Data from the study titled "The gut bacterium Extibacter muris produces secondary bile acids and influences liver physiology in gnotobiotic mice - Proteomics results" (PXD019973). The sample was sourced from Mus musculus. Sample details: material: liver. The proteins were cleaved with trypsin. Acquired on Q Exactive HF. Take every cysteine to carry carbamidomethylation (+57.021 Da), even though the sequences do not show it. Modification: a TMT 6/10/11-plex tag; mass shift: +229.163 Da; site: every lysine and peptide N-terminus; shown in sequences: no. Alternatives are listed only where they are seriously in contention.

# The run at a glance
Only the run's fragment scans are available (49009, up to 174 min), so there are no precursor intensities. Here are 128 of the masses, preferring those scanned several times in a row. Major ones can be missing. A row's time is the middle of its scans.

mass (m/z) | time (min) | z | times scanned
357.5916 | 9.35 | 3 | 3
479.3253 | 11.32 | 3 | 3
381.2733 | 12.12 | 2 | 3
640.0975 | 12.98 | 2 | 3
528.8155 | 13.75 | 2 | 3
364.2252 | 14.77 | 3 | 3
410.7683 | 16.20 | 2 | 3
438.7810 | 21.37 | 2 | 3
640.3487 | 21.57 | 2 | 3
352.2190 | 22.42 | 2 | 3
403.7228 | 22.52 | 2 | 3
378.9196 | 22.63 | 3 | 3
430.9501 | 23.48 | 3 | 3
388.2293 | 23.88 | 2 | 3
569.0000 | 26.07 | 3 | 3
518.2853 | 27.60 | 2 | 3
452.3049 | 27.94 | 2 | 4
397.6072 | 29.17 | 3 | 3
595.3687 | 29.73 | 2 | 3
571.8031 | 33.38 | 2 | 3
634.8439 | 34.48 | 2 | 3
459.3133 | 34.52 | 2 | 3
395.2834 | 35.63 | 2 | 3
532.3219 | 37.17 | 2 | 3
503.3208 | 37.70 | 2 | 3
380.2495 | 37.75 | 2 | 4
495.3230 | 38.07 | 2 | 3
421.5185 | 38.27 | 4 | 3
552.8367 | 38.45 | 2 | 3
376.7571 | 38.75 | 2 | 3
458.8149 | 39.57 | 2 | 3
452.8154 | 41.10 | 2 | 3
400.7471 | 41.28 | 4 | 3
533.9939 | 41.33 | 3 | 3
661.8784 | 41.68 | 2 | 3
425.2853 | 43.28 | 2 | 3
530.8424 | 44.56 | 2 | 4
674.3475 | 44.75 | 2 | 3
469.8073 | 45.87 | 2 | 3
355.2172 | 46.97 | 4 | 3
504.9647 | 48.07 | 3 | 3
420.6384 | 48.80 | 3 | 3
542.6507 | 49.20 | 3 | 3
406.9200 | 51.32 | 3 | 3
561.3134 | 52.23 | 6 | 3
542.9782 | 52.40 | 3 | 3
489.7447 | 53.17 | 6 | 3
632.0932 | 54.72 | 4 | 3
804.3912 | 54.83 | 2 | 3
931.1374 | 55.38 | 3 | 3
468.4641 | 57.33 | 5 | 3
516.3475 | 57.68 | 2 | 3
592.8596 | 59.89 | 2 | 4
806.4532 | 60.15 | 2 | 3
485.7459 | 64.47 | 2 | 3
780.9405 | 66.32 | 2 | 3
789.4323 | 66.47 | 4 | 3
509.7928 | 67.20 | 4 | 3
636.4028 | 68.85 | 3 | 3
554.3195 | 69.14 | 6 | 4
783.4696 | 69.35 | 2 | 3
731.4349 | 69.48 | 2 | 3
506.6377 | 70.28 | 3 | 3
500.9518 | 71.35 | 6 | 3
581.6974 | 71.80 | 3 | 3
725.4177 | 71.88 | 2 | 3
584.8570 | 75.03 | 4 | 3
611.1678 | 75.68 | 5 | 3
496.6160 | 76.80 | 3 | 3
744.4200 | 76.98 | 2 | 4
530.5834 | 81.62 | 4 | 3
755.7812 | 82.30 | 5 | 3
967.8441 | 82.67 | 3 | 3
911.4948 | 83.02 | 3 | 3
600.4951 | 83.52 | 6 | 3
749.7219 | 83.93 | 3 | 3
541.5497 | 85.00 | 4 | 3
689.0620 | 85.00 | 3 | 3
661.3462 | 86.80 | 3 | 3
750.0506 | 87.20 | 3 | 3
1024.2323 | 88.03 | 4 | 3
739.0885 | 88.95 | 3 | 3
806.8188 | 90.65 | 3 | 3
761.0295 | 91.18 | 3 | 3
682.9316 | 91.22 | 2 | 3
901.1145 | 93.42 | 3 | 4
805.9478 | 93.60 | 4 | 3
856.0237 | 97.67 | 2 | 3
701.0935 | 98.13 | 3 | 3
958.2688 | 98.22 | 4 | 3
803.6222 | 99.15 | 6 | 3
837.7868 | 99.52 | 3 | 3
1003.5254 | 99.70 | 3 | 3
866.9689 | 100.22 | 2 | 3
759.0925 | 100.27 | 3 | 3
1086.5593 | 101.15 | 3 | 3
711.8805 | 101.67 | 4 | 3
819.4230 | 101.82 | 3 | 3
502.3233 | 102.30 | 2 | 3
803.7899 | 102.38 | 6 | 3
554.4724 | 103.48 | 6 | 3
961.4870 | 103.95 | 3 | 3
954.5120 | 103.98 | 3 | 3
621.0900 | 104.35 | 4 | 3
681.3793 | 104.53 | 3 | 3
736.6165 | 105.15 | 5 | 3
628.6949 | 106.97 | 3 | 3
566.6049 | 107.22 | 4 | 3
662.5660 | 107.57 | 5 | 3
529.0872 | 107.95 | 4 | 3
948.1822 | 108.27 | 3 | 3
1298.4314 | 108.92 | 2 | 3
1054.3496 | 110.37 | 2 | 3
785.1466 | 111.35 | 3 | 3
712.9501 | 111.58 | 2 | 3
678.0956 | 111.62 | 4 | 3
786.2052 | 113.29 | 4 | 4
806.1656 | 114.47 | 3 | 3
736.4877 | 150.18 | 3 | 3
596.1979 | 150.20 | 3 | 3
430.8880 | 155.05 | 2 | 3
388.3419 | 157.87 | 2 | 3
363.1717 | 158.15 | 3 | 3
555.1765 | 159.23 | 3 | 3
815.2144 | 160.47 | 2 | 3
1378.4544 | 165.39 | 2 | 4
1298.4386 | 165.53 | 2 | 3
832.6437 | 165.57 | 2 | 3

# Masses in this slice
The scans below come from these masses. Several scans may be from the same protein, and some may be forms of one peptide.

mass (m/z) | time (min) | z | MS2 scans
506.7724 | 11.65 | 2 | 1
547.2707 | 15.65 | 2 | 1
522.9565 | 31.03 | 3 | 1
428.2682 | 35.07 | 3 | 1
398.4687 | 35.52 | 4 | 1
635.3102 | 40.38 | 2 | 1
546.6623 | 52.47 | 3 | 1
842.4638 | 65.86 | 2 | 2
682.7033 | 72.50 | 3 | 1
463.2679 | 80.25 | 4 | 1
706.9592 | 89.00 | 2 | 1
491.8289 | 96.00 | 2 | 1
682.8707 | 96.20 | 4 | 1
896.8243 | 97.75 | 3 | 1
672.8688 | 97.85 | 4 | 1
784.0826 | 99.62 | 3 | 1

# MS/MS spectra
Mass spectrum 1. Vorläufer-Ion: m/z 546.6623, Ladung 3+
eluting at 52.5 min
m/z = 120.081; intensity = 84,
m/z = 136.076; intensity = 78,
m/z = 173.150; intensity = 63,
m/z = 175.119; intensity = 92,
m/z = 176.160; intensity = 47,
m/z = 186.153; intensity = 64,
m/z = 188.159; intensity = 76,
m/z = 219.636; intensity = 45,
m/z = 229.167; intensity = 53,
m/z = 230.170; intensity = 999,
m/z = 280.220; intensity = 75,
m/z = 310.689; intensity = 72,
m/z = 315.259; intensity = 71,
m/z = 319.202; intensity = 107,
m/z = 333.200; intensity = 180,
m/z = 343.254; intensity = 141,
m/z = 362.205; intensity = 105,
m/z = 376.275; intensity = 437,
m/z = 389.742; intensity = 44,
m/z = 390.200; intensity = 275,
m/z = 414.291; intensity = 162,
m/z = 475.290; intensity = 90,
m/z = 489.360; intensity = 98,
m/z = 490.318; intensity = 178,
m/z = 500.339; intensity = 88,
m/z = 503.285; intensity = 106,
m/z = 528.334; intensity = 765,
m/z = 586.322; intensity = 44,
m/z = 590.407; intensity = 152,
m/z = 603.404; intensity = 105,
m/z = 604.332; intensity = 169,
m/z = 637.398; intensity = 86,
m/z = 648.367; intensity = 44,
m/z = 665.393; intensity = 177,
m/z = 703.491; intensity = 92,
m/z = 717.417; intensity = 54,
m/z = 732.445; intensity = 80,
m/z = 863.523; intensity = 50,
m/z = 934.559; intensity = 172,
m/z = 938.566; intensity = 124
Call: IANHLQELNK (confidence 0.99)
Protein: BAG family molecular chaperone regulator 1 (Bag1, Q60739)
Labelled peaks: 230.170 (tag ion) | 315.259 (a1) | 333.200 (b4++) | 343.254 (b1) | 376.275 (y1) | 389.742 (b5++) | 414.291 (b2) | 490.318 (y2) | 500.339 (a3) | 528.334 (b3) | 603.404 (y3) | 604.332 (y8-NH3++) | 637.398 (a4) | 648.367 (y9++) | 665.393 (b4) | 732.445 (y4)

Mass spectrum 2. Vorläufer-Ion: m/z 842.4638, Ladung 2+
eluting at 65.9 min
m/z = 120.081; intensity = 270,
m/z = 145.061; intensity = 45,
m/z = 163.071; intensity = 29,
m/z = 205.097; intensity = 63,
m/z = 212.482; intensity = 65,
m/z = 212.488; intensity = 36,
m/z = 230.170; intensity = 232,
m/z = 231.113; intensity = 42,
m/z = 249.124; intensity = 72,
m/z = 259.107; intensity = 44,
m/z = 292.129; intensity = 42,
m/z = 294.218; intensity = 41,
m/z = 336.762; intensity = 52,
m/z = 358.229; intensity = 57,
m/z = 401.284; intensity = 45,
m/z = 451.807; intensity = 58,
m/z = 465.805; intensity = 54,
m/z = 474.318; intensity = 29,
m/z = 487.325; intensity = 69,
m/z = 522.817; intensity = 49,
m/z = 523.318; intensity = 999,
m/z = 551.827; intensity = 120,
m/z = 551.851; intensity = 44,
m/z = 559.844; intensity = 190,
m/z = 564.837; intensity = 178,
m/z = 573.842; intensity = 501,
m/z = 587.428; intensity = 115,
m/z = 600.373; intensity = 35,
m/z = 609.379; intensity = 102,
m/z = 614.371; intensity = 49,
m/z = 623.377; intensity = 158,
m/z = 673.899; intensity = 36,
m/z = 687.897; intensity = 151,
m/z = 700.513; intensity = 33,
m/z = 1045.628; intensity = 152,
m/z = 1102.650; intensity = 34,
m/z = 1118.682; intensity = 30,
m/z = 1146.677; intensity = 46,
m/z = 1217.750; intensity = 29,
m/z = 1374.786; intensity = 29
Call: KITEDTVEFGS (confidence 0.99)
Protein: ATP-binding cassette sub-family D member 3 (Abcd3, P55096)
Labelled peaks: 120.081 (imm. F) | 145.061 (y2-H2O) | 163.071 (y2) | 205.097 (FG internal) | 230.170 (tag ion) | 292.129 (y3-H2O) | 523.318 (b5++) | 564.837 (b6-H2O++) | 573.842 (b6++) | 587.428 (b1) | 614.371 (b7-H2O++) | 623.377 (b7++) | 687.897 (b8++) | 700.513 (b2) | 1045.628 (b5) | 1118.682 (a6) | 1146.677 (b6) | 1374.786 (b8)

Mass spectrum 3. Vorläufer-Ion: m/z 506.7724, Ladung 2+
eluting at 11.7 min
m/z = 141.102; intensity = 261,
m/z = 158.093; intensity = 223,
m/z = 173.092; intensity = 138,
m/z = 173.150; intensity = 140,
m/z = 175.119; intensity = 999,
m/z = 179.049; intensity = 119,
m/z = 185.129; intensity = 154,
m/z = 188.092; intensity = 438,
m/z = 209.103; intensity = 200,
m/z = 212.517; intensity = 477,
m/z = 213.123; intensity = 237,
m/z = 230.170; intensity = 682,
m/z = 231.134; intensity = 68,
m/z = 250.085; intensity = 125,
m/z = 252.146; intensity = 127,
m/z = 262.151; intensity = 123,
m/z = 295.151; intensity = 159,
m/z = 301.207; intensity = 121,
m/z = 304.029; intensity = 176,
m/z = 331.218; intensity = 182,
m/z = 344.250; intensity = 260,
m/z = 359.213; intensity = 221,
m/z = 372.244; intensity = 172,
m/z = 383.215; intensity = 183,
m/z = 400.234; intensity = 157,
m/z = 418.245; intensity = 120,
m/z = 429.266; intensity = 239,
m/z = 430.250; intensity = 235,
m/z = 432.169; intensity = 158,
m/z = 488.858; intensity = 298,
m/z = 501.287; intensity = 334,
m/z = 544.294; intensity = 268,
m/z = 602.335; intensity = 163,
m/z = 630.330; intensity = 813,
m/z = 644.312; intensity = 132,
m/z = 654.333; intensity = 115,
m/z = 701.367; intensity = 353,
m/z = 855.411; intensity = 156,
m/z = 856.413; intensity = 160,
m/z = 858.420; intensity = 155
Call: EAAEAHR (confidence 0.98)
Protein: Methionine aminopeptidase 2 (Metap2, O08663)
Labelled peaks: 158.093 (y1-NH3) | 175.119 (y1) | 230.170 (tag ion) | 295.151 (y2-NH3) | 331.218 (a1) | 359.213 (b1) | 383.215 (y3) | 430.250 (b2) | 501.287 (b3) | 602.335 (a4) | 630.330 (b4) | 654.333 (y6) | 701.367 (b5)

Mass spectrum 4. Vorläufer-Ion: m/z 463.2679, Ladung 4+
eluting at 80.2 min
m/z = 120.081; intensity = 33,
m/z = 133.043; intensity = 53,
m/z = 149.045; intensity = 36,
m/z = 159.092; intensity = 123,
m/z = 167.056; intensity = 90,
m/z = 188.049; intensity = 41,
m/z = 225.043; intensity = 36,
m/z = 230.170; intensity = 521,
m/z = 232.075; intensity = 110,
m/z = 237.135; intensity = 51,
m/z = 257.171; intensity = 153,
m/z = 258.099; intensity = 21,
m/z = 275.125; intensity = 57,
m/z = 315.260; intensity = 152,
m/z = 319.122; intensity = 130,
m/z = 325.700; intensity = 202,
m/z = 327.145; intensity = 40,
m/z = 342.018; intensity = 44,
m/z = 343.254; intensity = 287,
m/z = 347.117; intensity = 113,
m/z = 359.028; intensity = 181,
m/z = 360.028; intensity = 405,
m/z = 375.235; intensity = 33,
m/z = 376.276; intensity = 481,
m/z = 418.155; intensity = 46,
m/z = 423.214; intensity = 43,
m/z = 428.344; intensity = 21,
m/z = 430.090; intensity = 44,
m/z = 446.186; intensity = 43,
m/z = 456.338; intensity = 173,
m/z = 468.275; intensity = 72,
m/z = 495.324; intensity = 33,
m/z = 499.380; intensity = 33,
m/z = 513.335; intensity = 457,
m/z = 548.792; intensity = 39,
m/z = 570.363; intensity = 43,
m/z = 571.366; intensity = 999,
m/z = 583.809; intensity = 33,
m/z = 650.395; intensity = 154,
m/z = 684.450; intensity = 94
Call: ILDIACWVHHK (confidence 0.99)
Protein: Cathepsin D (Ctsd, P18242)
Labelled peaks: 133.043 (imm. C(cam)) | 159.092 (imm. W) | 230.170 (tag ion) | 232.075 (AC internal) | 237.135 (VH internal) | 257.171 (y2++) | 275.125 (HH internal) | 315.260 (a1) | 319.122 (CW-CO internal) | 325.700 (y3++) | 343.254 (b1) | 347.117 (CW internal) | 375.235 (y4++) | 376.276 (y1) | 418.155 (ACW internal) | 423.214 (WVH internal) | 428.344 (a2) | 446.186 (CWV internal) | 456.338 (b2) | 468.275 (y5++) | 495.324 (y2-H2O) | 513.335 (y2) | 571.366 (b3) | 583.809 (y7++) | 650.395 (y3) | 684.450 (b4)

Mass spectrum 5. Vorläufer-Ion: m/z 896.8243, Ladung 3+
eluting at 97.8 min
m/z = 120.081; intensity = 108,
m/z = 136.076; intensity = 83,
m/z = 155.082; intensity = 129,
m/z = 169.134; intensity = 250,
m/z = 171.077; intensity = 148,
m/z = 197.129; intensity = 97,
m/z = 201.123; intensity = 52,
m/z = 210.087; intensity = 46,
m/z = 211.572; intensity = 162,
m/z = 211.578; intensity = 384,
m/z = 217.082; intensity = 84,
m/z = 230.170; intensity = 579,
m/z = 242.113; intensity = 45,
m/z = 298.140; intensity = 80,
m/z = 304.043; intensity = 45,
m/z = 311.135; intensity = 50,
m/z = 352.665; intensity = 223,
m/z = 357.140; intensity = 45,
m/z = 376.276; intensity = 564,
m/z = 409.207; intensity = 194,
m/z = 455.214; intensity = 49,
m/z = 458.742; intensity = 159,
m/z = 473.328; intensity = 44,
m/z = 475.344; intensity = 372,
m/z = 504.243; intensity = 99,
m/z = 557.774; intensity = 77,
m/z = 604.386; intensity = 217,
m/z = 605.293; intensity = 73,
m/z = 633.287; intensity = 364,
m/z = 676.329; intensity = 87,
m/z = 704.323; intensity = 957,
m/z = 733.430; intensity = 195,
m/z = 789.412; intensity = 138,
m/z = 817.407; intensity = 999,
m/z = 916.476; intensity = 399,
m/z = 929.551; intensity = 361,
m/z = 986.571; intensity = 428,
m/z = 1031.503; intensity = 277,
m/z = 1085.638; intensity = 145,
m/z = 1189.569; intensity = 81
Call: GGCEAIVDTGTSLLVGPVEEVK (confidence 0.99)
Protein: Cathepsin D (Ctsd, P18242)
Labelled peaks: 155.082 (GP internal) | 169.134 (PV-CO internal) | 197.129 (PV internal) | 201.123 (SL internal) | 217.082 (DT internal) | 230.170 (tag ion) | 376.276 (y1) | 455.214 (PVEE internal) | 475.344 (y2) | 504.243 (b3) | 604.386 (y3) | 605.293 (a4) | 633.287 (b4) | 676.329 (a5) | 704.323 (b5) | 733.430 (y4) | 789.412 (a6) | 817.407 (b6) | 916.476 (b7) | 929.551 (y6) | 986.571 (y7) | 1031.503 (b8) | 1085.638 (y8) | 1189.569 (b10)

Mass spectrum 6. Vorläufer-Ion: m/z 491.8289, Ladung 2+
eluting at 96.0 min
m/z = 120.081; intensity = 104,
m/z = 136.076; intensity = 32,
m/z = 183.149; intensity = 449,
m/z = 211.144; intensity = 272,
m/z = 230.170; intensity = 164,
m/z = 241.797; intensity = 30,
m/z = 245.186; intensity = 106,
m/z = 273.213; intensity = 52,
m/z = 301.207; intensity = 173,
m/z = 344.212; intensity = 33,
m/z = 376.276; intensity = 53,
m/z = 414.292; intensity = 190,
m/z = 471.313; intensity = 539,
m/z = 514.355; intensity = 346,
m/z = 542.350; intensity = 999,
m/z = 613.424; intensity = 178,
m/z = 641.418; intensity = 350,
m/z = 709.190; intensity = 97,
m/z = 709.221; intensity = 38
Call: AIGAVPLI (confidence 0.99)
Protein: Cathepsin D (Ctsd, P18242)
Labelled peaks: 183.149 (PL-CO internal) | 211.144 (PL internal) | 230.170 (tag ion) | 245.186 (y2) | 273.213 (a1) | 301.207 (b1) | 414.292 (b2) | 471.313 (b3) | 514.355 (a4) | 542.350 (b4) | 613.424 (a5) | 641.418 (b5)

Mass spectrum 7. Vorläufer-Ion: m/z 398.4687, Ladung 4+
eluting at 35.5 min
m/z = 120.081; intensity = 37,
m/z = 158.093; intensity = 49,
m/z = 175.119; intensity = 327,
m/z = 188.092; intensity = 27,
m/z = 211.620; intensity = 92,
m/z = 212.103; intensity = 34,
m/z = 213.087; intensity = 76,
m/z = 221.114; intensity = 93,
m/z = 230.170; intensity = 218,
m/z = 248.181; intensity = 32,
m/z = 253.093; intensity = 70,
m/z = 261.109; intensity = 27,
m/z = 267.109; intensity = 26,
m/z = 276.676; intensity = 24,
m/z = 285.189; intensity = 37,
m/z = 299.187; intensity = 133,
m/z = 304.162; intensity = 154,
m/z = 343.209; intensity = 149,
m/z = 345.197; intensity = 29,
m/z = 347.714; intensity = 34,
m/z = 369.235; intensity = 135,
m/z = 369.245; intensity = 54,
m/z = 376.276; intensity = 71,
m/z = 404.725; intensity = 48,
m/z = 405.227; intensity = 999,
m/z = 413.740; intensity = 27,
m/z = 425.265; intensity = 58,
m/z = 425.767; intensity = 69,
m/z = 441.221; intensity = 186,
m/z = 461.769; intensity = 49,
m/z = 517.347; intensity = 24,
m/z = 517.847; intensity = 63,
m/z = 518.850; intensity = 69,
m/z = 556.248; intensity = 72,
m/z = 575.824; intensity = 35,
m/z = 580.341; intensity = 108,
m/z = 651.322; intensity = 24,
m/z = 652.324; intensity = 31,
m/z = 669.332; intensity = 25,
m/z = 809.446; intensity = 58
Call: RPNPDILDHER (confidence 0.99)
Protein: Serine/arginine repetitive matrix protein 2 (Srrm2, Q8BTI8)
Labelled peaks: 158.093 (y1-NH3) | 175.119 (y1) | 212.103 (PN internal) | 213.087 (PD internal) | 221.114 (y3++) | 230.170 (tag ion) | 253.093 (DH internal) | 267.109 (HE internal) | 299.187 (b3++) | 304.162 (y2) | 347.714 (b4++) | 405.227 (b5++) | 441.221 (y3) | 461.769 (b6++) | 556.248 (y4) | 575.824 (b8++) | 580.341 (b3-NH3) | 651.322 (y5-H2O) | 669.332 (y5) | 809.446 (b5)

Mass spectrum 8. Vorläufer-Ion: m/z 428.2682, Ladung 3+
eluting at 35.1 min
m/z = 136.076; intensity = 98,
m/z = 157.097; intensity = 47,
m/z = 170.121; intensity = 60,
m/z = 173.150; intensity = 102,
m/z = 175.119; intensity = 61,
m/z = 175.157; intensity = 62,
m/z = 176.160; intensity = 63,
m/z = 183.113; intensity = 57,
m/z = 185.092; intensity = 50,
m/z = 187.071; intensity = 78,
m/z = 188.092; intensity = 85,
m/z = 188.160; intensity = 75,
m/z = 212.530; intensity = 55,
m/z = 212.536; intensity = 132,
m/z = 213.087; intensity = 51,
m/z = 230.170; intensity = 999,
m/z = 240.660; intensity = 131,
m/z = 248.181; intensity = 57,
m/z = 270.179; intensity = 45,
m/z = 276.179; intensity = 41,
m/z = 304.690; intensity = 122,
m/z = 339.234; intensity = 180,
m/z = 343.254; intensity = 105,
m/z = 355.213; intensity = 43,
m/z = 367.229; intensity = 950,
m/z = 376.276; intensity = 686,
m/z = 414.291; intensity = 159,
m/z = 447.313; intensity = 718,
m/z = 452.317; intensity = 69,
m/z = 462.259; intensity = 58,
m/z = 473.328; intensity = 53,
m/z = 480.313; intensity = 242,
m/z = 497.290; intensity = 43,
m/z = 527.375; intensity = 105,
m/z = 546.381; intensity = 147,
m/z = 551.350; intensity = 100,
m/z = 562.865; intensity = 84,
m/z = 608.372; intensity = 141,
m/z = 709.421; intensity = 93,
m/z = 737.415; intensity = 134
Call: HLAGEVAK (confidence 0.99)
Protein: 26S proteasome non-ATPase regulatory subunit 2 (Psmd2, Q8VDM4)
Labelled peaks: 187.071 (GE internal) | 230.170 (tag ion) | 240.660 (b2++) | 276.179 (b3++) | 304.690 (b4++) | 339.234 (a1) | 367.229 (b1) | 376.276 (y1) | 447.313 (y2) | 452.317 (a2) | 480.313 (b2) | 546.381 (y3) | 551.350 (b3) | 608.372 (b4) | 709.421 (a5) | 737.415 (b5)

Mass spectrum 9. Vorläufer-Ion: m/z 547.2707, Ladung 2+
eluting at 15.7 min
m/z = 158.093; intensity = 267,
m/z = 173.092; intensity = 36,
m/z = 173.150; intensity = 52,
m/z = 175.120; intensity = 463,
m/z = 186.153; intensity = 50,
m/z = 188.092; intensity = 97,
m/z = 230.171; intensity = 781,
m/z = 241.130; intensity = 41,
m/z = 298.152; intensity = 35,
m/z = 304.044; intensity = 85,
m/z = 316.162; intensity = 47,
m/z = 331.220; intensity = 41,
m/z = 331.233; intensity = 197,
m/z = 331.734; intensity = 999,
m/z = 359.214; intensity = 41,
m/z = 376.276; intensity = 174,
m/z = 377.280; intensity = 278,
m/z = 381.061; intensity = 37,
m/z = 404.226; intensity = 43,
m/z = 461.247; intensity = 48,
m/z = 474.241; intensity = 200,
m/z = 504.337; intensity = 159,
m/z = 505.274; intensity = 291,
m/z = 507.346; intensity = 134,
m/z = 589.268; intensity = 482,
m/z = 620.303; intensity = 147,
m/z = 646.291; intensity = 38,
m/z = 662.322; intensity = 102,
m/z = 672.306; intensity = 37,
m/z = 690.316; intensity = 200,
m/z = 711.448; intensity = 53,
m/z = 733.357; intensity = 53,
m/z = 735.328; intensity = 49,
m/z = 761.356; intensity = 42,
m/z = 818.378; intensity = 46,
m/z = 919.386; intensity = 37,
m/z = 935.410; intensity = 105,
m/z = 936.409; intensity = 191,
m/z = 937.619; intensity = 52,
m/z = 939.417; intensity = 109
Call: EDDTAGTR (confidence 0.99)
Protein: Dihydropyrimidinase (Dpys, Q9EQF5)
Labelled peaks: 158.093 (y1-NH3) | 175.120 (y1) | 230.171 (tag ion) | 316.162 (y3-NH3) | 331.220 (a1) | 359.214 (b1) | 404.226 (y4) | 474.241 (b2) | 505.274 (y5) | 589.268 (b3) | 620.303 (y6) | 662.322 (a4) | 672.306 (b4-H2O) | 690.316 (b4) | 733.357 (a5) | 735.328 (y7) | 761.356 (b5) | 818.378 (b6)

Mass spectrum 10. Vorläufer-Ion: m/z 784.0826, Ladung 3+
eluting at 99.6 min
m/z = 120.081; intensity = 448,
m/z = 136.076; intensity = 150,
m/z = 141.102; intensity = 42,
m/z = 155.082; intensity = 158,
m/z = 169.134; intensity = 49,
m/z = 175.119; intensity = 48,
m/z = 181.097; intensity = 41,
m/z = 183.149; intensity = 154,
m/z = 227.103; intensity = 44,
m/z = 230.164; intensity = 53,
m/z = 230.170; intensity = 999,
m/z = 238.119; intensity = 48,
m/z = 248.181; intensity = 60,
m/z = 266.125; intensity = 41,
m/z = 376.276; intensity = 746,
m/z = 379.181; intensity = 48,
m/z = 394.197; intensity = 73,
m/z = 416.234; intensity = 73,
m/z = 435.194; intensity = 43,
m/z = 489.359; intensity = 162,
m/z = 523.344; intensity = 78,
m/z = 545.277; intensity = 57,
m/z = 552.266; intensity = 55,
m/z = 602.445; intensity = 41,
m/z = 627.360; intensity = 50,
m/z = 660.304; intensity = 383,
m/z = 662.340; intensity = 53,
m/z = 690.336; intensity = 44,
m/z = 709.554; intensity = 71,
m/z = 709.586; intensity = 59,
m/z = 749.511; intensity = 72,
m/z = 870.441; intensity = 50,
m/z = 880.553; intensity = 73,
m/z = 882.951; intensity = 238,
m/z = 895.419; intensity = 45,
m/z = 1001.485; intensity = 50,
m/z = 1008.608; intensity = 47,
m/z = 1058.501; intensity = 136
Call: ADEDPIMGFHQMFLLK (confidence 0.99)
Protein: Nuclear transport factor 2 (Nutf2, P61971)
Labelled peaks: 120.081 (imm. F) | 230.170 (tag ion) | 266.125 (HQ internal) | 376.276 (y1) | 416.234 (b2) | 489.359 (y2) | 545.277 (b3) | 602.445 (y3) | 660.304 (b4) | 749.511 (y4) | 870.441 (b6) | 880.553 (y5) | 1001.485 (b7) | 1008.608 (y6) | 1058.501 (b8)

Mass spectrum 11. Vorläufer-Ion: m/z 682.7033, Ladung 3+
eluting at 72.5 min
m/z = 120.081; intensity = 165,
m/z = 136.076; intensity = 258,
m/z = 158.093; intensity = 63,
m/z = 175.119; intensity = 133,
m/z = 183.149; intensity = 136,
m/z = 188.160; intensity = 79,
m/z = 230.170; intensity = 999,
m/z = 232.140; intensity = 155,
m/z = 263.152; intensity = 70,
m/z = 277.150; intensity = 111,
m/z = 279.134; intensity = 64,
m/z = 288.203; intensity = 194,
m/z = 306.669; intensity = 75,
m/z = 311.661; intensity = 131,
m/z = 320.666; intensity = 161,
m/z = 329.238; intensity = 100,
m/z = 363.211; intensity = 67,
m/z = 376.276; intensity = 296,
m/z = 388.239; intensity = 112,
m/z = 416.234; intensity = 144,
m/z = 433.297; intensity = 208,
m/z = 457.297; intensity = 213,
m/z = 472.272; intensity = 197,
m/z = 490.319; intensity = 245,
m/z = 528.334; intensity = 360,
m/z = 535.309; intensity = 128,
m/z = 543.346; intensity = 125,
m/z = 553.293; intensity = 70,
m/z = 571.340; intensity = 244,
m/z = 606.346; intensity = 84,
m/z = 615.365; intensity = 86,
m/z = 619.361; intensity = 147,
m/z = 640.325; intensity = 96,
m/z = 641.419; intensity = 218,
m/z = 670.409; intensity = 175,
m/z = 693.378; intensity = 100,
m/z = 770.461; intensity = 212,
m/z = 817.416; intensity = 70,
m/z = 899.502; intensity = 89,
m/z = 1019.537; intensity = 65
Call: AGNVVYGEPIAAGLGTDGR (confidence 0.90)
Protein: Dihydropyrimidinase (Dpys, Q9EQF5)
Labelled peaks: 136.076 (imm. Y) | 158.093 (y1-NH3) | 175.119 (y1) | 230.170 (tag ion) | 232.140 (y2) | 472.272 (b3) | 543.346 (a4) | 571.340 (b4) | 670.409 (b5) | 817.416 (y9) | 1019.537 (b8)
Another precursor seems to contribute: VQALEEANNDLENK (3+, m/z 682.37): 376.276 (y1) | 457.297 (b2) | 490.319 (y2) | 528.334 (b3) | 619.361 (y3) | 641.419 (b4) | 770.461 (b5) | 899.502 (b6)

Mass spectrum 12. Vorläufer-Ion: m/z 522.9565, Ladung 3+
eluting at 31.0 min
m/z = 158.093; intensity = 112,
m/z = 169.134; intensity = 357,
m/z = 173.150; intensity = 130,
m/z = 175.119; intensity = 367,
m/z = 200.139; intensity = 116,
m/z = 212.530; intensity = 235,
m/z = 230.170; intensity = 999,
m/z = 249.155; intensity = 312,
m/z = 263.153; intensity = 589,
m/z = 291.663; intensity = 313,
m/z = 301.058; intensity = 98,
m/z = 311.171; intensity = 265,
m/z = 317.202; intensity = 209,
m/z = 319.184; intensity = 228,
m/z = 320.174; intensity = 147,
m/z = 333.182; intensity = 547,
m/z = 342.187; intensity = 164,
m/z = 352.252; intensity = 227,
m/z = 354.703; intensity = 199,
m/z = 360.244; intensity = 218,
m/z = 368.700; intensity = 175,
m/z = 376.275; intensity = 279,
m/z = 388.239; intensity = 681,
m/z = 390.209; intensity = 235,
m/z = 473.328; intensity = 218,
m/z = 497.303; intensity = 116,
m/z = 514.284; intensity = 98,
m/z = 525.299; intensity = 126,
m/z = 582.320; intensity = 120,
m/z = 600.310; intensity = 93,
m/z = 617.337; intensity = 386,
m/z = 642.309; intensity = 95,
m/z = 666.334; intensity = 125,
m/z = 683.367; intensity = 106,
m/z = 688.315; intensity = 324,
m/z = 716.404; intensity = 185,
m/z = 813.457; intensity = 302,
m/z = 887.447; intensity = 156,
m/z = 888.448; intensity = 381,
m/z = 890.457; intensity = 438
Call: SAHGTAPVNIAGSR (confidence 0.99)
Protein: Serine/arginine repetitive matrix protein 2 (Srrm2, Q8BTI8)
Labelled peaks: 158.093 (y1-NH3) | 175.119 (y1) | 230.170 (tag ion) | 263.153 (b3++) | 291.663 (b4++) | 311.171 (PVN internal) | 317.202 (b1) | 333.182 (b5-H2O++) | 342.187 (b5++) | 360.244 (a2) | 368.700 (b6-H2O++) | 388.239 (b2) | 390.209 (y4) | 497.303 (a3) | 525.299 (b3) | 582.320 (b4) | 600.310 (y6-NH3) | 617.337 (y6) | 683.367 (b5) | 716.404 (y7) | 813.457 (y8)

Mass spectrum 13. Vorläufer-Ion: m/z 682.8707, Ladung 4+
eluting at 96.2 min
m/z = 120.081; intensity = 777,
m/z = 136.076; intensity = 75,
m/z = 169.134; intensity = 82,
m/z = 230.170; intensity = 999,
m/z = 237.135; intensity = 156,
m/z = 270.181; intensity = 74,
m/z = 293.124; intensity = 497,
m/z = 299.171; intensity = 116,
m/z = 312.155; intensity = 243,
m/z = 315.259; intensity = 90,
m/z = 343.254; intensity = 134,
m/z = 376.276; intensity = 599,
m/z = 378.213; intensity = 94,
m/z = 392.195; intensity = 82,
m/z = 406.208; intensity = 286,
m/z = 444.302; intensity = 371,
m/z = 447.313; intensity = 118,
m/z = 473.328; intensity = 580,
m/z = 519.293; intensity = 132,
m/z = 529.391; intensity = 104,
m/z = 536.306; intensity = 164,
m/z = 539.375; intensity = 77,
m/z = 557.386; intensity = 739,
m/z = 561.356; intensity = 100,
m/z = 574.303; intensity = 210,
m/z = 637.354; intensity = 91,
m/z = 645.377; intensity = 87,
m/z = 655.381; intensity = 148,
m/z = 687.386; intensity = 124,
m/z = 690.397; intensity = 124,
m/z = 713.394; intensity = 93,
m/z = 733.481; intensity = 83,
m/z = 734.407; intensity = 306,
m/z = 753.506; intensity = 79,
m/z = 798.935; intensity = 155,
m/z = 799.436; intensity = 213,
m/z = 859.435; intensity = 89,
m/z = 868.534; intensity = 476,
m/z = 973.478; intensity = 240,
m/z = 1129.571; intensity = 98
Call: TNELGDGGVGLVLQGLQNPTCK (confidence 0.90)
Protein: Ribonuclease inhibitor (Rnh1, Q91VI7)
Labelled peaks: 230.170 (tag ion) | 270.181 (VGL internal) | 299.171 (LQG internal) | 376.276 (y1) | 536.306 (y2) | 574.303 (b3) | 637.354 (y3) | 687.386 (b4) | 734.407 (y4) | 859.435 (b6) | 973.478 (b8) | 1129.571 (b10)

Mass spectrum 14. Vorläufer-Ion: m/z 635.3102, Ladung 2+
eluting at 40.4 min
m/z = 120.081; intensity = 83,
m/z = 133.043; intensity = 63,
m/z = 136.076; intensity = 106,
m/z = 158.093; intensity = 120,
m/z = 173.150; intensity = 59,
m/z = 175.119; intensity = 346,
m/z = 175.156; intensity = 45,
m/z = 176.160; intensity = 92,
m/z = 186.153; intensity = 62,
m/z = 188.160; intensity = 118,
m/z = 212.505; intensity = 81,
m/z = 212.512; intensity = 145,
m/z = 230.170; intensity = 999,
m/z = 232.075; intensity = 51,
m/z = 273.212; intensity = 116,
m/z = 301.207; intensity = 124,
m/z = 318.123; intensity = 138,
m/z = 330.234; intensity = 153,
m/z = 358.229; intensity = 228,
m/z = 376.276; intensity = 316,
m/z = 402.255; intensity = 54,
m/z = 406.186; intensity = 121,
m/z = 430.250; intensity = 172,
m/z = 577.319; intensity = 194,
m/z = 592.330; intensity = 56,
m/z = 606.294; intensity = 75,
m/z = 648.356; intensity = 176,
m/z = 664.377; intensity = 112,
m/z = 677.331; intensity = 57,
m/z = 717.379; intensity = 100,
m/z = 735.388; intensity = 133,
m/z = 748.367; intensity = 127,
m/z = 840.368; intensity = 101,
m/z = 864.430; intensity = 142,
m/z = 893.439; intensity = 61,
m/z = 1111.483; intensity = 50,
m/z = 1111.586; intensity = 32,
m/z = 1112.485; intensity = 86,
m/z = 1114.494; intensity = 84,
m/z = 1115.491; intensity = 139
Call: AEFASEACR (confidence 0.99)
Protein: Selenoprotein F (Selenof, Q9ERR7)
Labelled peaks: 120.081 (imm. F) | 133.043 (imm. C(cam)) | 158.093 (y1-NH3) | 175.119 (y1) | 230.170 (tag ion) | 273.212 (a1) | 301.207 (b1) | 318.123 (y2-NH3) | 402.255 (a2) | 406.186 (y3) | 430.250 (b2) | 577.319 (b3) | 648.356 (b4) | 717.379 (b5-H2O) | 735.388 (b5) | 840.368 (y7) | 864.430 (b6)

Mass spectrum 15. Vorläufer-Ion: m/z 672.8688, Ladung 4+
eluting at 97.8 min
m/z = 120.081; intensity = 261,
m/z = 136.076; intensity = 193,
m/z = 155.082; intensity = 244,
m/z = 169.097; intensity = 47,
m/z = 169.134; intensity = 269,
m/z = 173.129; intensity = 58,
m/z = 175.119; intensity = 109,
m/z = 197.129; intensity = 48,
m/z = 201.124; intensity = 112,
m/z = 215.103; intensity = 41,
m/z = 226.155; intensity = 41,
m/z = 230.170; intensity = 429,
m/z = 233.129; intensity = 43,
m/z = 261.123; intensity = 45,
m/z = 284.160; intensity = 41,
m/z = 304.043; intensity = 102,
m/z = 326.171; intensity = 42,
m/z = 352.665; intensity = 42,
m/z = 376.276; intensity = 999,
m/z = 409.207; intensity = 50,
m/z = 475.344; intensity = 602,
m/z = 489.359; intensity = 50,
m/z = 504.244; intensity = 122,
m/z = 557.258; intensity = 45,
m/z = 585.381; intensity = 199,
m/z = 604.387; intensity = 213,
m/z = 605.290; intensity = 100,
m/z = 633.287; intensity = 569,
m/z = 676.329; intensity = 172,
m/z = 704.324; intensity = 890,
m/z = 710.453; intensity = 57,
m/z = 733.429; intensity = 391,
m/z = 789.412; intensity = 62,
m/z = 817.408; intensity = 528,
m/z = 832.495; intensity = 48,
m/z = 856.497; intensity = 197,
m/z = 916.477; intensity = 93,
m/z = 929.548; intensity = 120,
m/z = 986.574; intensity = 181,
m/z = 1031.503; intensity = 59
The same neutral mass as scan 5, in a different charge state and at about the same time. Shared peaks include that scan's b7, b8, y1, y2, y3, y4, y6 and y7.
Call: GGCEAIVDTGTSLLVGPVEEVK (confidence 0.99)
Protein: Cathepsin D (Ctsd, P18242)
Labelled peaks: 155.082 (GP internal) | 169.134 (PV-CO internal) | 173.129 (SL-CO internal) | 197.129 (PV internal) | 201.124 (SL internal) | 215.103 (VD internal) | 230.170 (tag ion) | 326.171 (PVE internal) | 376.276 (y1) | 475.344 (y2) | 504.244 (b3) | 604.387 (y3) | 605.290 (a4) | 633.287 (b4) | 676.329 (a5) | 704.324 (b5) | 733.429 (y4) | 789.412 (a6) | 817.408 (b6) | 832.495 (y5) | 916.477 (b7) | 929.548 (y6) | 986.574 (y7) | 1031.503 (b8)

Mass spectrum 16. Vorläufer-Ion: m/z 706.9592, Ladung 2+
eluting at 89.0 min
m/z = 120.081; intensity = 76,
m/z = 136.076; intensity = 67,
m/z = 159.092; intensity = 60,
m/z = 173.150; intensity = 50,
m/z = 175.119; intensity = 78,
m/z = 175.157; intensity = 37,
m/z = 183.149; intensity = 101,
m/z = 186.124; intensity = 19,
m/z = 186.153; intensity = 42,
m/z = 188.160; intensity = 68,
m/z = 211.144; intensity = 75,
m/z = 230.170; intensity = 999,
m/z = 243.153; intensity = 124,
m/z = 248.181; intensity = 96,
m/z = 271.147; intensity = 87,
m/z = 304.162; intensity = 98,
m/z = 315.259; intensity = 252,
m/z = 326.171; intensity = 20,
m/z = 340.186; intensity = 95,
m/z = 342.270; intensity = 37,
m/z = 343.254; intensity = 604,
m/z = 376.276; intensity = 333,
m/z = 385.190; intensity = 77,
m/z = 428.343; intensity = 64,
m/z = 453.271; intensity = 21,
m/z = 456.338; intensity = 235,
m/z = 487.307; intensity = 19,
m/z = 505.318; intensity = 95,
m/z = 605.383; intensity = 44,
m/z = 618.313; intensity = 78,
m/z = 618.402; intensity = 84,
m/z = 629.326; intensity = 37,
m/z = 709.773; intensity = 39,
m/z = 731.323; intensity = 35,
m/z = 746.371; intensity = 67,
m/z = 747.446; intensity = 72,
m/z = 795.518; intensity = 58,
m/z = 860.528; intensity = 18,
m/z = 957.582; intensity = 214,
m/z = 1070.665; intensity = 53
Call: LLPLELEK (confidence 0.90)
Protein: Phenylalanine-4-hydroxylase (Pah, P16331)
Labelled peaks: 183.149 (LP-CO internal) | 211.144 (LP internal) | 230.170 (tag ion) | 315.259 (a1) | 340.186 (PLE internal) | 343.254 (b1) | 376.276 (y1) | 428.343 (a2) | 453.271 (LPLE internal) | 456.338 (b2) | 487.307 (y2-H2O) | 505.318 (y2) | 618.402 (y3) | 747.446 (y4) | 795.518 (b5) | 860.528 (y5) | 957.582 (y6) | 1070.665 (y7)

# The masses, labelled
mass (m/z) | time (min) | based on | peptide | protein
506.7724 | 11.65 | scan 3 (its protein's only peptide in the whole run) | EAAEAHR | Metap2 (rests on one peptide)
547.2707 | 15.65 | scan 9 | EDDTAGTR | Dpys
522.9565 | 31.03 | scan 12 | SAHGTAPVNIAGSR | Srrm2
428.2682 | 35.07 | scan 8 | HLAGEVAK | Psmd2
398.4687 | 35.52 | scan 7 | RPNPDILDHER | Srrm2
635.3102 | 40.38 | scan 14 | AEFASEACR | Selenof
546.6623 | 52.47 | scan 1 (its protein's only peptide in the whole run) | IANHLQELNK | Bag1 (rests on one peptide)
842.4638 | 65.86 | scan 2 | KITEDTVEFGS | Abcd3
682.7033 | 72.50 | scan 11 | AGNVVYGEPIAAGLGTDGR | Dpys
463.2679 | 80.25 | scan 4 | ILDIACWVHHK | Ctsd
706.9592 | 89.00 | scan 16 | LLPLELEK | Pah
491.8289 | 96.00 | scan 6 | AIGAVPLI | Ctsd
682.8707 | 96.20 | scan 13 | TNELGDGGVGLVLQGLQNPTCK | Rnh1
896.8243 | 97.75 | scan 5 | GGCEAIVDTGTSLLVGPVEEVK | Ctsd
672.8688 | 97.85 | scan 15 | GGCEAIVDTGTSLLVGPVEEVK | Ctsd
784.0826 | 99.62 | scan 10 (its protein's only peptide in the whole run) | ADEDPIMGFHQMFLLK | Nutf2 (rests on one peptide)

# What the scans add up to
- Scans 4, 5, 6 and 15: 3 peptides of Cathepsin D (Ctsd, P18242). These scans cover residues 112-122, 286-307 and 312-319 of its 410 residues.
- Scans 7 and 12: 2 peptides of Serine/arginine repetitive matrix protein 2 (Srrm2, Q8BTI8). These scans cover residues 52-62 and 2296-2309 of its 2703 residues.
- Scans 9 and 11: 2 peptides of Dihydropyrimidinase (Dpys, Q9EQF5). These scans cover residues 264-282 and 507-514 of its 519 residues.